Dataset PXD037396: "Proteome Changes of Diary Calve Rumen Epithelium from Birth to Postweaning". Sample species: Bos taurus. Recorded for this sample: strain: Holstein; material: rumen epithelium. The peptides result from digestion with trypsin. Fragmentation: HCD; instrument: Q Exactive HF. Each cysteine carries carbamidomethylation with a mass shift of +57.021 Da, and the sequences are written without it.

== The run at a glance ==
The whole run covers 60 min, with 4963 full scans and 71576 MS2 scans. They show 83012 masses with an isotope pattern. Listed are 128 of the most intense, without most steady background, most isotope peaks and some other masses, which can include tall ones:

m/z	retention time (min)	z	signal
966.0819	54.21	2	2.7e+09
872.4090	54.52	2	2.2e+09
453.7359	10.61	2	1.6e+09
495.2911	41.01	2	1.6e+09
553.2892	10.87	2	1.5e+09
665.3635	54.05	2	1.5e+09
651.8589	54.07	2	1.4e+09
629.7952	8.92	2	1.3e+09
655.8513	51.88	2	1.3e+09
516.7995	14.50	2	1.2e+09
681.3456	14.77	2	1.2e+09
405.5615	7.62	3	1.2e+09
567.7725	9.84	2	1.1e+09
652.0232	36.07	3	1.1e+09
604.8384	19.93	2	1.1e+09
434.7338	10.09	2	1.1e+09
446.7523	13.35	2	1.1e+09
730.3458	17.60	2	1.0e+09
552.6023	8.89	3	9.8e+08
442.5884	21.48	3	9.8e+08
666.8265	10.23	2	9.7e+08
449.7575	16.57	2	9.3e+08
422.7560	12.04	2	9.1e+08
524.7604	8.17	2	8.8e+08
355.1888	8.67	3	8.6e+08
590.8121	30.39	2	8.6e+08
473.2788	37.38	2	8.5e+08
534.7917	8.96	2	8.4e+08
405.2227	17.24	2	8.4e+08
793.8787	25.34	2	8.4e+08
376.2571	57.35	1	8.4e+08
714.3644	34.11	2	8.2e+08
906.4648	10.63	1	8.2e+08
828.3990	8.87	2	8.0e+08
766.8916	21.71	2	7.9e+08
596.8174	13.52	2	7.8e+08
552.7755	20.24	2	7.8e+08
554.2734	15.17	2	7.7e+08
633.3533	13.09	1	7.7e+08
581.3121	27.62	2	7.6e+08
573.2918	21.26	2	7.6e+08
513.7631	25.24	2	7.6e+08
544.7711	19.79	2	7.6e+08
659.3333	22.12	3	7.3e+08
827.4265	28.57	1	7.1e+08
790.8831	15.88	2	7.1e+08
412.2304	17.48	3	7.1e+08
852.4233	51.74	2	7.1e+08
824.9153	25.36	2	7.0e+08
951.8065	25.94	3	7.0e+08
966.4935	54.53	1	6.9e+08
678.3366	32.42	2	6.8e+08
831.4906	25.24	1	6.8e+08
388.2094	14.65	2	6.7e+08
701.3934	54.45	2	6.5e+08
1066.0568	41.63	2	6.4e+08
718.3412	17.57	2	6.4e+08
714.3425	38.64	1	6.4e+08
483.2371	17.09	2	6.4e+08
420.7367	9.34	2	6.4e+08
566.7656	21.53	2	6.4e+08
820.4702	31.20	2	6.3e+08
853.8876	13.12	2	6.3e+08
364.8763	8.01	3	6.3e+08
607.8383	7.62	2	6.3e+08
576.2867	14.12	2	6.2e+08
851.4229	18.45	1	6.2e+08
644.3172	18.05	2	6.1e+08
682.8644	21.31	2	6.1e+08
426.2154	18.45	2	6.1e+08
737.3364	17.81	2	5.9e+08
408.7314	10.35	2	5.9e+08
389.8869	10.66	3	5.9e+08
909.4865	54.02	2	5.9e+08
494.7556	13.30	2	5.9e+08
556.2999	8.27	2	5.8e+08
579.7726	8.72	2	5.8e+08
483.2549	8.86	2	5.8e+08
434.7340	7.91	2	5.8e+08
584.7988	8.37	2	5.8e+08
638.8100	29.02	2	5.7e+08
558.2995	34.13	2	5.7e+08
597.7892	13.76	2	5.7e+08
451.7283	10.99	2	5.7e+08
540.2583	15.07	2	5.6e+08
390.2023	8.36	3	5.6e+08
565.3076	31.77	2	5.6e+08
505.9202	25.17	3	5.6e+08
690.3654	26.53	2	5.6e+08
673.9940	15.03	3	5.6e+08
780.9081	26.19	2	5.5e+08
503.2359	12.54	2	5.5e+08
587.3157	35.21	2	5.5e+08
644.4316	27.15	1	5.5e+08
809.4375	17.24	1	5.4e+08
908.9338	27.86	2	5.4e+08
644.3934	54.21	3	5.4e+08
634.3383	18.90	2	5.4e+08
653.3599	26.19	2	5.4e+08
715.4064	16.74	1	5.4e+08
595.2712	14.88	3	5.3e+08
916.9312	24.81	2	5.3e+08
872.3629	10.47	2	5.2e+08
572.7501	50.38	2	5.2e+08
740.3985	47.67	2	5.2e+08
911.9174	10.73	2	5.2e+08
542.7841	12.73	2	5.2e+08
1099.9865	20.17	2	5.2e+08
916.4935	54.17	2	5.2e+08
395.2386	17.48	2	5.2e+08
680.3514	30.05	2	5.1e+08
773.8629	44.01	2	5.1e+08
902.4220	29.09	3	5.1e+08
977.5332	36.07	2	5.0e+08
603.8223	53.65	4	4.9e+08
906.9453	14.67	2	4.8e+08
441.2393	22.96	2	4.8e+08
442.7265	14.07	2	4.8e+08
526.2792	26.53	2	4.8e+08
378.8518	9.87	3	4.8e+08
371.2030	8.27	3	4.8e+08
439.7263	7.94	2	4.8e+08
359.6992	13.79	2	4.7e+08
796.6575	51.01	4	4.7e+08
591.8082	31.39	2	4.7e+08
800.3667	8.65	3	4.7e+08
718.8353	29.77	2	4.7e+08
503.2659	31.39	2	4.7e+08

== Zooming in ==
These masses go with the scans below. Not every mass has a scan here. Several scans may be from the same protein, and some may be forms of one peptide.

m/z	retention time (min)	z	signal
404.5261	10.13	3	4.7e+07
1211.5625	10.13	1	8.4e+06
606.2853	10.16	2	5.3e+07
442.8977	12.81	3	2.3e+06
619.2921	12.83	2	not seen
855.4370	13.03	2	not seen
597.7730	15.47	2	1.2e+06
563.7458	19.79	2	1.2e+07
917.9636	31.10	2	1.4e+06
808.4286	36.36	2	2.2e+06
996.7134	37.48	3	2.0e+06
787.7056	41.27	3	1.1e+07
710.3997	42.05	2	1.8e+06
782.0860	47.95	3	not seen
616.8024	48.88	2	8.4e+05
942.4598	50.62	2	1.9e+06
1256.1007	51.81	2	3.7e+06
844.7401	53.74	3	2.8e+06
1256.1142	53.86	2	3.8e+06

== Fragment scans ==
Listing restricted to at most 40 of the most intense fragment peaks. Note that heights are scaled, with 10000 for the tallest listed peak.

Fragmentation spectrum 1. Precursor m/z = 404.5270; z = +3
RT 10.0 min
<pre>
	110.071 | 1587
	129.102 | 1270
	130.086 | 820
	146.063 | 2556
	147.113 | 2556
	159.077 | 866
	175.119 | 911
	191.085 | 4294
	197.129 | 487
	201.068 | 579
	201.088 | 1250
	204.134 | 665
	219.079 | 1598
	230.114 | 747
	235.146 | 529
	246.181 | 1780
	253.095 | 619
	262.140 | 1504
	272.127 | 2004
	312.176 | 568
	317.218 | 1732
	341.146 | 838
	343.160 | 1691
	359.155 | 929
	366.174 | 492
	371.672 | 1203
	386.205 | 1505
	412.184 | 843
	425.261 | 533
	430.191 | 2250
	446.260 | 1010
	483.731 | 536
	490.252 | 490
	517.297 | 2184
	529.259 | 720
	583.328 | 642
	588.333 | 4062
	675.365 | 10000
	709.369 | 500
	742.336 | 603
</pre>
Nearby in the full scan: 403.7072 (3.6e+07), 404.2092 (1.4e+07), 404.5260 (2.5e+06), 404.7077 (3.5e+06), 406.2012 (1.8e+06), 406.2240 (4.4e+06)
Fragment matches:
147.11  y1
262.14  y2
490.25  y4
742.34  y6
371.67  y6(2+)
129.10  y1-H2O
130.09  y1-NH3
359.16  y3-H2O
483.73  y8-NH3(2+)
110.07  imm(H)
Putative IDs:
  NNQIDHIDDK [probable, 90%]
Protein: Lumican (LUM, Q05443)

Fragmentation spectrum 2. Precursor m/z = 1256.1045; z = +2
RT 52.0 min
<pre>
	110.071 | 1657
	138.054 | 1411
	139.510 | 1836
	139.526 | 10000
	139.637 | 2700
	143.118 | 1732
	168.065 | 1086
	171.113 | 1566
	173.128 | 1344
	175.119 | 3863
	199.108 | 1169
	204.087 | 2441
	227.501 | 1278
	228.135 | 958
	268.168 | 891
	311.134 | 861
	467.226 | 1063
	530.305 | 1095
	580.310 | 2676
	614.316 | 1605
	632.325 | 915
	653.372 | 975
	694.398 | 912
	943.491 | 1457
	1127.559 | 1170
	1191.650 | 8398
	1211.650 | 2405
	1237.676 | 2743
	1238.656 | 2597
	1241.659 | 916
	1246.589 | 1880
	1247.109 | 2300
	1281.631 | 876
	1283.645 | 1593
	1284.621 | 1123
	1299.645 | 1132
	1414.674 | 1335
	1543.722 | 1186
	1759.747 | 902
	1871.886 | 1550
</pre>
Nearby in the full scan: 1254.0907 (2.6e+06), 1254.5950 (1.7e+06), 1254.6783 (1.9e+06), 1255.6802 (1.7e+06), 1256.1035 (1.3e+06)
Fragment matches:
632.33  y5
1299.65  y10
1414.67  y11
1543.72  y12
614.32  y5-H2O
1281.63  y10-H2O
173.13  a2
1247.11  p-H2O(2+)
Putative IDs:
  SIPTVNENLEN[Deamidated]YYLEVNELEK [uncertain, 60%]
Protein: Lumican (LUM, Q05443), if the peptide is right

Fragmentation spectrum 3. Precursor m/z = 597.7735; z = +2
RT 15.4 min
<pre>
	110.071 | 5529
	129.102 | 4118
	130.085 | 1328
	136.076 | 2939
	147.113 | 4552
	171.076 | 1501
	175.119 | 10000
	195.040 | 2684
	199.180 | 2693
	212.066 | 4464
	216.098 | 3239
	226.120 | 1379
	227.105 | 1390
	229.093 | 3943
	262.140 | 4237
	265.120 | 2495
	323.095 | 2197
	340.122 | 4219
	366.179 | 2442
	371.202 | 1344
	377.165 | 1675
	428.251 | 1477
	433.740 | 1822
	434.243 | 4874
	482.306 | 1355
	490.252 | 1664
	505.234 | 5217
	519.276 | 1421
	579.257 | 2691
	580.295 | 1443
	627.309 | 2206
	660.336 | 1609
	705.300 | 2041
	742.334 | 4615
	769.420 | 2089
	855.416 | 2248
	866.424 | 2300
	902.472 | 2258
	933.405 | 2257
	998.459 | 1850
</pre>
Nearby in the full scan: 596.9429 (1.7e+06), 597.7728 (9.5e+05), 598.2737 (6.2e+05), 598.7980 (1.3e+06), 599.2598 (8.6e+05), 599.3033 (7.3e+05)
Fragment matches:
147.11  y1
262.14  y2
377.17  y3
490.25  y4
627.31  y5
742.33  y6
855.42  y7
212.07  b2
340.12  b3
705.30  b6
933.41  b8
129.10  y1-H2O
130.09  y1-NH3
195.04  b2-NH3
323.10  b3-NH3
366.18  int(IDH)
110.07  imm(H)
Putative IDs:
  N[Ammonia-loss]NQIDHIDDK [outside chance, 25%]
  NN[Ammonia-loss]QIDHIDDK [outside chance, 25%]
  NNQ[Ammonia-loss]IDHIDDK [outside chance, 20%]
Protein: Lumican (LUM, Q05443), if the peptide is right

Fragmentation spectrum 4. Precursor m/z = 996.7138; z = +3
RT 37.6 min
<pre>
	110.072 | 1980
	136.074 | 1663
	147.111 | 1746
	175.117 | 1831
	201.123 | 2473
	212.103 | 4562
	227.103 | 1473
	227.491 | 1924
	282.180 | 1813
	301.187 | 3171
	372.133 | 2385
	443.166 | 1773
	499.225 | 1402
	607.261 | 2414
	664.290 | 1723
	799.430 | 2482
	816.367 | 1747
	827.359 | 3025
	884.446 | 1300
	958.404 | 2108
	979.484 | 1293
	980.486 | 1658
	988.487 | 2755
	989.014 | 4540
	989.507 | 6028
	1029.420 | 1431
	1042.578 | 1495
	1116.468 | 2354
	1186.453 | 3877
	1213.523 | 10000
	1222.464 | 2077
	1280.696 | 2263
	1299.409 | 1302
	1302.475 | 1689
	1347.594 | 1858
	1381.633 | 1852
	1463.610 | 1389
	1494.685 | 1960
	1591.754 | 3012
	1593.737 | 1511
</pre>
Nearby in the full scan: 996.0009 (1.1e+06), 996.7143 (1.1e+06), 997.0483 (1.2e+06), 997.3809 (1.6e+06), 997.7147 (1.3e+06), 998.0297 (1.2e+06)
Fragment matches:
147.11  y1
664.29  y5
827.36  y6
958.40  y7
1029.42  y8
1116.47  y9
1213.52  y10
607.26  y10(2+)
1463.61  y12
1186.45  y19(2+)
1299.41  b11
372.13  int(PNC)
443.17  int(PNCA)
136.07  imm(Y)
Putative IDs:
  SSPNCAPECNCPESYPSAMYCDELK plus a sodium ion in place of a proton (+21.982 Da), site not determined [uncertain, 40%]
Protein: Lumican (LUM, Q05443), if the peptide is right

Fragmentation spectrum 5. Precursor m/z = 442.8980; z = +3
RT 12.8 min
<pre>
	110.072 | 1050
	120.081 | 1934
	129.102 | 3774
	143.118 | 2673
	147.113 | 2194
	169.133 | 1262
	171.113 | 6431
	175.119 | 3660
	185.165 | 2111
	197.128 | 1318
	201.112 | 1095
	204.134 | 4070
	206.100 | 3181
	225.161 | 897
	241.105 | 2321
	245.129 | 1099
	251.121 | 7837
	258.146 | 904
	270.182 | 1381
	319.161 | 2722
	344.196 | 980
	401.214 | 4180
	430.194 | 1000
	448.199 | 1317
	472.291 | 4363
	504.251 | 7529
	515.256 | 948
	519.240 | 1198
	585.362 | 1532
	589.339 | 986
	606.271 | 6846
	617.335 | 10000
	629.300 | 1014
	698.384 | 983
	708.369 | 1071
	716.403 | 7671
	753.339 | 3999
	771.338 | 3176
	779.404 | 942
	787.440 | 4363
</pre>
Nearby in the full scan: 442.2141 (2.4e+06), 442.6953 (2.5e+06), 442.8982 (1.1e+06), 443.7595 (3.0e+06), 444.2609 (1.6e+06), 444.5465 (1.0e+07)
Fragment matches:
175.12  y1
401.21  y3
201.11  y3(2+)
515.26  y4
629.30  y5
472.29  b4
698.38  b6
120.08  imm(F)
Putative IDs:
  KPFVPENNPER [secure, 99%]
Protein: SURF1-like protein (SURF1, A0AAA9TQL6)
Probable second peptide in the scan: VAVLSQNR/2 at m/z 443.76, with b2 171.11, b3 270.18, y4 504.25, y5 617.34, y6 716.40, y7 787.44

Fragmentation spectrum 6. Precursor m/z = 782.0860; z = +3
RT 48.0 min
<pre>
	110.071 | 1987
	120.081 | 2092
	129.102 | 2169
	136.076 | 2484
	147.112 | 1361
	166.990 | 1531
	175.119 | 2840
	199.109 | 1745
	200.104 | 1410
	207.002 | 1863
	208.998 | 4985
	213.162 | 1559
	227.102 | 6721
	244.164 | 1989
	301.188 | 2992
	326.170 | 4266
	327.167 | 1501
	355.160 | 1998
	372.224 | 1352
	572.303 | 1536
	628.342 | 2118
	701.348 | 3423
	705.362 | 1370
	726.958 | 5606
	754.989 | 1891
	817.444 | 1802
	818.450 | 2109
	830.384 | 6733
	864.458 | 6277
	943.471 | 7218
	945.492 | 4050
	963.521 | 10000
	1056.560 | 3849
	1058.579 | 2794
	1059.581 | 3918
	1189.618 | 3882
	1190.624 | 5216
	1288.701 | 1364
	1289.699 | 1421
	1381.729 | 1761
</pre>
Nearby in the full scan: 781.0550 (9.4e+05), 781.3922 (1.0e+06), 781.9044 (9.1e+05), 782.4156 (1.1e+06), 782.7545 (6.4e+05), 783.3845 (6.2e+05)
Fragment matches:
147.11  y1
244.16  y2
301.19  y3
372.22  y4
572.30  y6
701.35  y7
830.38  y8
943.47  y9
1056.56  y10
1381.73  y13
213.16  b2
864.46  b8
963.52  b9
1189.62  b11
1288.70  b12
129.10  y1-H2O
199.11  int(PE-CO)
200.10  int(AQ)
227.10  int(PE)
326.17  int(VPE)
110.07  imm(H)
1190.62  b11 13C
1289.70  b12 13C
Putative IDs:
  VLSVHEAQVPEVLLEEEAAGPK [secure, 99%]
Protein: SH3 domain containing 21 (SH3D21, F1MWB6)

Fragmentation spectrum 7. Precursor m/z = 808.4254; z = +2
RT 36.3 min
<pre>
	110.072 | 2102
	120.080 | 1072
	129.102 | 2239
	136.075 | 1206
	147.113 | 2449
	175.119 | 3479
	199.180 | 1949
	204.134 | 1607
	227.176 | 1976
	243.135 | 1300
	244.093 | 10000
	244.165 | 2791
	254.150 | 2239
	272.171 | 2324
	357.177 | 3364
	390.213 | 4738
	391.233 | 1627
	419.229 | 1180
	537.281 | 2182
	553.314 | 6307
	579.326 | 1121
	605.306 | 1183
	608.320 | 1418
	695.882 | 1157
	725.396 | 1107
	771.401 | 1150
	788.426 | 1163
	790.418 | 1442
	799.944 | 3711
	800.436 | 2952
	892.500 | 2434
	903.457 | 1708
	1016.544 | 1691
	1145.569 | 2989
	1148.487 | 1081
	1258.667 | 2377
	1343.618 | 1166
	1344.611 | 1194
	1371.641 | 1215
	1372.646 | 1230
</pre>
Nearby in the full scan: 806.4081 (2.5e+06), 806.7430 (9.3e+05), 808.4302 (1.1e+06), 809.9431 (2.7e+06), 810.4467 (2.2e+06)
Fragment matches:
147.11  y1
788.43  y7
903.46  y8
1016.54  y9
1145.57  y10
1258.67  y11
244.09  b2
357.18  b3
129.10  y1-H2O
771.40  y7-NH3
Putative IDs:
  DQIIELDQTGNQLK with an M+1 precursor [probable, 90%]
Protein: Microtubule actin crosslinking factor 1 (MACF1, A0AAA9S484)

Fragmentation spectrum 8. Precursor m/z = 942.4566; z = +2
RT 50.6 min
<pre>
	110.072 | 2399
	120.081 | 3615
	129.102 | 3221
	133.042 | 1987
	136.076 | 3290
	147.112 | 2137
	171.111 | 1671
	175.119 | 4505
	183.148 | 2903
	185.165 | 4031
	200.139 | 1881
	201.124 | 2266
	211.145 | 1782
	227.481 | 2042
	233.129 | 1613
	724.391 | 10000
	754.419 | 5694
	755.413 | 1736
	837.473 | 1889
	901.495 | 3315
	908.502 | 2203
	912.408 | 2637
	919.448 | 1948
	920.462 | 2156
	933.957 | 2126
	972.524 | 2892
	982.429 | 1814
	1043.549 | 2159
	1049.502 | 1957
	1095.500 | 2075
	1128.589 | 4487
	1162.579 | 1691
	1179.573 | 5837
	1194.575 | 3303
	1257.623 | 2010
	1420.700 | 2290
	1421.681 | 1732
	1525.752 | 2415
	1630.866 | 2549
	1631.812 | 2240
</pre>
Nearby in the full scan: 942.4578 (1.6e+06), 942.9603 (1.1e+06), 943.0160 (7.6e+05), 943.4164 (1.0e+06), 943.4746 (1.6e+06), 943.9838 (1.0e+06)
Fragment matches:
175.12  y1
754.42  y8
901.50  y9
972.52  y10
1043.55  y11
912.41  b8
933.96  p-NH3(2+)
120.08  imm(F)
Putative IDs:
  Q[Ammonia-loss]LETEEQAAFPLGGASPR [outside chance, 20%]
  QLETEEQ[Ammonia-loss]AAFPLGGASPR [outside chance, 20%]
Protein: Amine oxidase [copper-containing] 3 (AOC3, Q9TTK6) (or a close relative), if the peptide is right

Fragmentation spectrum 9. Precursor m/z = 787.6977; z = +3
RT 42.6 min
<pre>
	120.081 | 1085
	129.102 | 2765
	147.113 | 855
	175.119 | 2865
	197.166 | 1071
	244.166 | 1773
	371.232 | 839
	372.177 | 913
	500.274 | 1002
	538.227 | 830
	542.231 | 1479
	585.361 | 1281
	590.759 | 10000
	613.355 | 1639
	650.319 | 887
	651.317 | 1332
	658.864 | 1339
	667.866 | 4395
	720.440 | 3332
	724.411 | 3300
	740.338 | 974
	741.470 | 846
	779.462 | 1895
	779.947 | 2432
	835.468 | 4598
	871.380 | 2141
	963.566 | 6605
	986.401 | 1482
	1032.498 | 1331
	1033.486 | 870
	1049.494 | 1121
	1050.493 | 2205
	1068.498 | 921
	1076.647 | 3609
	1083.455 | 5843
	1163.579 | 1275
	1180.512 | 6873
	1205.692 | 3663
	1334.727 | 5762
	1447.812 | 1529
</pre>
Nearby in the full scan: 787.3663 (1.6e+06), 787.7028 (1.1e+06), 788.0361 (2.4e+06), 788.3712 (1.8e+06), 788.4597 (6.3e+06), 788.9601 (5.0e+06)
Fragment matches:
175.12  y1
740.34  y5
871.38  y6
986.40  y7
1083.46  y8
542.23  y8(2+)
1180.51  y9
590.76  y9(2+)
538.23  b5
651.32  b6
1068.50  b10
1050.49  b10-H2O
1163.58  b11-H2O
Putative IDs:
  LDGN[Deamidated]HITQTSLPPDMYECLR [probable, 90%]
Protein: Lumican (LUM, Q05443)

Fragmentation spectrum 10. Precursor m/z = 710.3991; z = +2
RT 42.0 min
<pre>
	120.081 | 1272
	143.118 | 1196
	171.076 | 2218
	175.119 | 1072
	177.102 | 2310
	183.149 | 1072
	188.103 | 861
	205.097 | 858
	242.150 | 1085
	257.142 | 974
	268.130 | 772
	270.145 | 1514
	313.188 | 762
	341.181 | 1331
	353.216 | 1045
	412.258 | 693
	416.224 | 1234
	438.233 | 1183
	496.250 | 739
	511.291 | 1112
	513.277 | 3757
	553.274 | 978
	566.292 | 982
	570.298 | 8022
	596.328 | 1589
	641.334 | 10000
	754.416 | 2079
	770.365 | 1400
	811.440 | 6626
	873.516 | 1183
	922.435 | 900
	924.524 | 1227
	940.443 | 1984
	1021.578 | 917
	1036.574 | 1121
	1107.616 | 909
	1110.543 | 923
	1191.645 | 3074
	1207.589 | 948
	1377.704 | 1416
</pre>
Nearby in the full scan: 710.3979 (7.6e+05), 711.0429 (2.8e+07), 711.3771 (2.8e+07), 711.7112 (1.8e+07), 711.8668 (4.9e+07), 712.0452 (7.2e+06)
Fragment matches:
175.12  y1
873.52  y9
1036.57  y10
1107.62  y11
313.19  b3
Putative IDs:
  LAQAYGTLSGLVAR [probable, 90%]
Protein: Elastin microfibril interfacer 3 (EMILIN3, F1N2E4)

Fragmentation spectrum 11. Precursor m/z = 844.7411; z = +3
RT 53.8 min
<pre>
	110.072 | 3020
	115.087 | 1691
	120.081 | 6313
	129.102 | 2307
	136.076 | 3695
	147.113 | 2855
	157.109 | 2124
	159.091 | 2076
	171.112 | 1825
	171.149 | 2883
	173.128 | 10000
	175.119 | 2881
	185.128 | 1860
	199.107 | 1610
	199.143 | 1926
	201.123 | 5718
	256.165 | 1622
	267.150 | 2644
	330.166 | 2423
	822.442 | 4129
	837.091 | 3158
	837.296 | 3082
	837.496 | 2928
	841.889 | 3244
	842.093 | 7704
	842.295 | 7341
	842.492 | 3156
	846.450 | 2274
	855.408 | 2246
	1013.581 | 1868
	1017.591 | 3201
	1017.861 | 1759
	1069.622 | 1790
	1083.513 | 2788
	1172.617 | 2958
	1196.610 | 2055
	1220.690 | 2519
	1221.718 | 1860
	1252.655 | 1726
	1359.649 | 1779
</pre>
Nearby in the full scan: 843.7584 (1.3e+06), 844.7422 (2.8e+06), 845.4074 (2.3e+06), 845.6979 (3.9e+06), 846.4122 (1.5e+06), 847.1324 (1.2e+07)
Fragment matches: -
Putative IDs: no reliable match

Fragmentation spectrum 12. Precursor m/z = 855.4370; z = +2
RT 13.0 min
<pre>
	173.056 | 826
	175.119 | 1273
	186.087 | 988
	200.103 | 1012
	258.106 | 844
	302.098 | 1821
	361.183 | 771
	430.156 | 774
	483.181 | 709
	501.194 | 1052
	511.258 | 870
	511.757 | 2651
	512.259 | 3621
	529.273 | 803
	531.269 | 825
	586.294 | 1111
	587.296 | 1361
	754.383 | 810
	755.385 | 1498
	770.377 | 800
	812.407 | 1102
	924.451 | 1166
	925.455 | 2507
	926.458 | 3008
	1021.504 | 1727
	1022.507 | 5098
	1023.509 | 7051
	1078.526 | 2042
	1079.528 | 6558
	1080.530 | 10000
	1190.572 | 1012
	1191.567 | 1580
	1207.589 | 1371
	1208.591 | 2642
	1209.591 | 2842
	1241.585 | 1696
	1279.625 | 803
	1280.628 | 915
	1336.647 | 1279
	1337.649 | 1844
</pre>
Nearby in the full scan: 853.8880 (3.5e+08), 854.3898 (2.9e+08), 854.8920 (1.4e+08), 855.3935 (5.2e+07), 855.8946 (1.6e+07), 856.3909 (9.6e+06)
Fragment matches:
175.12  y1
361.18  y3
529.27  y5
586.29  y6
1022.51  y11
511.76  y11(2+)
511.26  y5-H2O
512.26  y11(2+) 13C
587.30  y6 13C
1023.51  y11 13C
Putative IDs:
  DAGKAMLQGGPPGPAGER with an M+1 precursor [favoured, 65%]
Protein: RNA polymerase II subunit A C-terminal domain phosphatase (CTDP1, A0AAA9TD32), if the peptide is right

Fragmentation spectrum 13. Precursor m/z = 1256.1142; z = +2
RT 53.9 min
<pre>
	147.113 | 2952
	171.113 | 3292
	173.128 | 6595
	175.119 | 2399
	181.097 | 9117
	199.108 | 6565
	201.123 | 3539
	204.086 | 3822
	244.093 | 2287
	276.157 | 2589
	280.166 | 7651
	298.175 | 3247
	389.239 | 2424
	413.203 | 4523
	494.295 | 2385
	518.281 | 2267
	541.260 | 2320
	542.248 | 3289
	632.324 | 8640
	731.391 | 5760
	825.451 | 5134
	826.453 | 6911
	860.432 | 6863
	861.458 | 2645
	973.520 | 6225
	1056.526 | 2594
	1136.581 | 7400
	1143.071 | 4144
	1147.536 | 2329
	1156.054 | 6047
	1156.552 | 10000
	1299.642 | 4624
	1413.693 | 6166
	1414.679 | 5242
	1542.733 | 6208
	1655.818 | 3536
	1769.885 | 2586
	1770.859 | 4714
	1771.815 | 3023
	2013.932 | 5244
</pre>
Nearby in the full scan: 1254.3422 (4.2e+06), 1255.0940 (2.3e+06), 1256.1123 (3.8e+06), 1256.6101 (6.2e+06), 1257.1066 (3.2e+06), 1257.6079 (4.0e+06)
Fragment matches:
147.11  y1
276.16  y2
389.24  y3
518.28  y4
632.32  y5
731.39  y6
860.43  y7
973.52  y8
1136.58  y9
1299.64  y10
1413.69  y11
1542.73  y12
1655.82  y13
2013.93  y16
1156.05  y19(2+)
201.12  b2
298.18  b3
1147.54  y19-NH3(2+)
280.17  b3-H2O
173.13  a2
171.11  int(PT-CO)
181.10  int(PT-H2O)
199.11  int(PT)
244.09  int(EN)
413.20  int(PTVN[Deamidated])
542.25  int(PTVN[Deamidated]E)
1156.55  y19(2+) 13C
Putative IDs:
  SIPTVN[Deamidated]ENLENYYLEVNELEK [uncertain, 60%]
  SIPTVNEN[Deamidated]LENYYLEVNELEK [uncertain, 40%]
Protein: Lumican (LUM, Q05443)

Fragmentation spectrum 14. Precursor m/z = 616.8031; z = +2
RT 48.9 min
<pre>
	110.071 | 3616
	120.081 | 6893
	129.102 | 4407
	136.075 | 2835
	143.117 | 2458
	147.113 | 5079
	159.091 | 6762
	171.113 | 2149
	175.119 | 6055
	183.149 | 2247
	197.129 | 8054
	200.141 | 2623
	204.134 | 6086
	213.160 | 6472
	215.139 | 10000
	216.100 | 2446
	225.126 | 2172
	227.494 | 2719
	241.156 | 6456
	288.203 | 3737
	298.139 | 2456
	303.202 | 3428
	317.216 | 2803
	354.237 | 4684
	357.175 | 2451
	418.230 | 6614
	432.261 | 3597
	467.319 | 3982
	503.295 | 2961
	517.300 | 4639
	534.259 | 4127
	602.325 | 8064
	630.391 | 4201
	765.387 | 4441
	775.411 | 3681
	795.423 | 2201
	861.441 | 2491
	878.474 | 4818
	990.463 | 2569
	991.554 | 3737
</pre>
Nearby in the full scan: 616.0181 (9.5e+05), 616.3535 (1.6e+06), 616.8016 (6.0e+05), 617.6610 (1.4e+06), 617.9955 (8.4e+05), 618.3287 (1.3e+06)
Fragment matches:
147.11  y1
204.13  y2
317.22  y3
503.30  y4
861.44  y7
990.46  y8
129.10  y1-H2O
225.13  b2-H2O
215.14  a2
159.09  imm(W)
Putative IDs:
  EIEDGWWLGK [secure, 99%]
Protein: SH3 domain containing 21 (SH3D21, F1MWB6)

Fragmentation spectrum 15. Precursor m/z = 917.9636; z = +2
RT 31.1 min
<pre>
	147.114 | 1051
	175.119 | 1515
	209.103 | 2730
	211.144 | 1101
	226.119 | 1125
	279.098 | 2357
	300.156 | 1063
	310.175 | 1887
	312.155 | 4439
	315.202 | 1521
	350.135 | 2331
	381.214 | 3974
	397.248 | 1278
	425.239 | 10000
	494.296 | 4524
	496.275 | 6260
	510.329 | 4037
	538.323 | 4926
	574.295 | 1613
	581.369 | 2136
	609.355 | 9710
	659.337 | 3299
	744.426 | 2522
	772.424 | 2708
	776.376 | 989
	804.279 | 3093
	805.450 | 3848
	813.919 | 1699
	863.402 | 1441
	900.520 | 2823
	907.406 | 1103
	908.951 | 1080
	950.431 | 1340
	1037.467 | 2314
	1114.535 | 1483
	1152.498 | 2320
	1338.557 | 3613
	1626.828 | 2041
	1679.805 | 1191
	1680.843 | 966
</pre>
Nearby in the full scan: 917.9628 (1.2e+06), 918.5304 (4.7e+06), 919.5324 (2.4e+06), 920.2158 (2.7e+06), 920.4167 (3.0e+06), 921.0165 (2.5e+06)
Fragment matches:
147.11  y1
315.20  y3
1626.83  y15
813.92  y15(2+)
209.10  b2
908.95  p-H2O(2+)
Putative IDs:
  AHPQEEATTLLEEAPAK [uncertain, 60%]
Protein: SH3 domain containing 21 (SH3D21, F1MWB6), if the peptide is right
Probable second peptide in the scan: YDAFGEDSSSAMGVENR/2 at m/z 917.88, with y1 175.12, b2 279.10, b3 350.14, y5 574.30, y7 776.38, y8 863.40, y10 1037.47, y11 1152.50, y13 1338.56

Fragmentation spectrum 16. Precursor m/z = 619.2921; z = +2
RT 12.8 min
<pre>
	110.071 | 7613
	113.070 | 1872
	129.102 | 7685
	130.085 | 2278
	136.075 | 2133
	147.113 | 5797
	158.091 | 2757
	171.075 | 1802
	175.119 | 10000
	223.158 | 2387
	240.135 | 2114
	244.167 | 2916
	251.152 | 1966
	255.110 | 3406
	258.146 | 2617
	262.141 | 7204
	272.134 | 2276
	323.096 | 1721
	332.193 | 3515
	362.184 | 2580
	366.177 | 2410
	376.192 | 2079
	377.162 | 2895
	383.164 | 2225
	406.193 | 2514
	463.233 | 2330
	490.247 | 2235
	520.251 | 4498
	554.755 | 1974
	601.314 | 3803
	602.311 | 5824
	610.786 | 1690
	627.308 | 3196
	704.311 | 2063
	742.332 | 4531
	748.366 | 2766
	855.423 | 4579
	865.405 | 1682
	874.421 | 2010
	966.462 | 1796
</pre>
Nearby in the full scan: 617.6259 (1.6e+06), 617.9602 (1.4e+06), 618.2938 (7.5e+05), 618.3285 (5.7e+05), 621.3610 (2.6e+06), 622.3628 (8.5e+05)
Compared with scan 1, this peptide measures about 26.01 Da heavier. Recurring here: scan 1's y1, y2, y4 and y6.
Fragment matches:
147.11  y1
262.14  y2
377.16  y3
490.25  y4
627.31  y5
742.33  y6
855.42  y7
255.11  b2
383.16  b3
129.10  y1-H2O
130.09  y1-NH3
966.46  y8-NH3
113.07  a1
610.79  p-NH3(2+)
366.18  int(IDH)
110.07  imm(H)
Putative IDs:
  [Delta:H(2)C(2)]-NNQIDHIDDK [probable, 90%]
Protein: Lumican (LUM, Q05443)

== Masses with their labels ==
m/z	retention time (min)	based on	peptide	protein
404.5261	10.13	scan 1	NNQIDHIDDK	LUM
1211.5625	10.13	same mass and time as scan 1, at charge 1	NNQIDHIDDK	LUM
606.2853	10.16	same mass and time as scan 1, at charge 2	NNQIDHIDDK	LUM
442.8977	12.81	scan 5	KPFVPENNPER	SURF1
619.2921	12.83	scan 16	[Delta:H(2)C(2)]-NNQIDHIDDK	LUM
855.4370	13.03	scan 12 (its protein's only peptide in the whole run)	DAGKAMLQGGPPGPAGER with an M+1 precursor (uncertain)	CTDP1, if the peptide is right (rests on one peptide)
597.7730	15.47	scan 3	N[Ammonia-loss]NQIDHIDDK (only a guess)	LUM, if the peptide is right
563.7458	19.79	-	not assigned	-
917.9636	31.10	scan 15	AHPQEEATTLLEEAPAK (uncertain)	SH3D21, if the peptide is right
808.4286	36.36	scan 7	DQIIELDQTGNQLK with an M+1 precursor	MACF1
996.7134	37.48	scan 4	SSPNCAPECNCPESYPSAMYCDELK + a sodium ion in place of a proton (+21.982 Da) (site open) (only a guess)	LUM, if the peptide is right
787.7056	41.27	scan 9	LDGN[Deamidated]HITQTSLPPDMYECLR	LUM
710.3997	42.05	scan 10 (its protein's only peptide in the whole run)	LAQAYGTLSGLVAR	EMILIN3 (rests on one peptide)
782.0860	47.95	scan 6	VLSVHEAQVPEVLLEEEAAGPK	SH3D21
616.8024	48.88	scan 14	EIEDGWWLGK	SH3D21
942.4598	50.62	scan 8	Q[Ammonia-loss]LETEEQAAFPLGGASPR (only a guess)	AOC3 (or a close relative), if the peptide is right
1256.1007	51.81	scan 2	SIPTVNENLEN[Deamidated]YYLEVNELEK (uncertain)	LUM, if the peptide is right
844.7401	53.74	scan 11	not assigned	-
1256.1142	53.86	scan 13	SIPTVN[Deamidated]ENLENYYLEVNELEK (site uncertain)	LUM

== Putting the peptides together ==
- Scans 1, 9, 13 and 16: 3 peptides of Lumican (LUM, Q05443). These scans cover residues 79-88, 272-292 and 315-334 of its 342 residues. Scans 2, 3 and 4 may belong here too.
- Scans 6 and 14: 2 peptides of SH3 domain containing 21 (SH3D21, F1MWB6). These scans cover residues 116-125 and 433-454 of its 676 residues. Scan 15 may belong here too.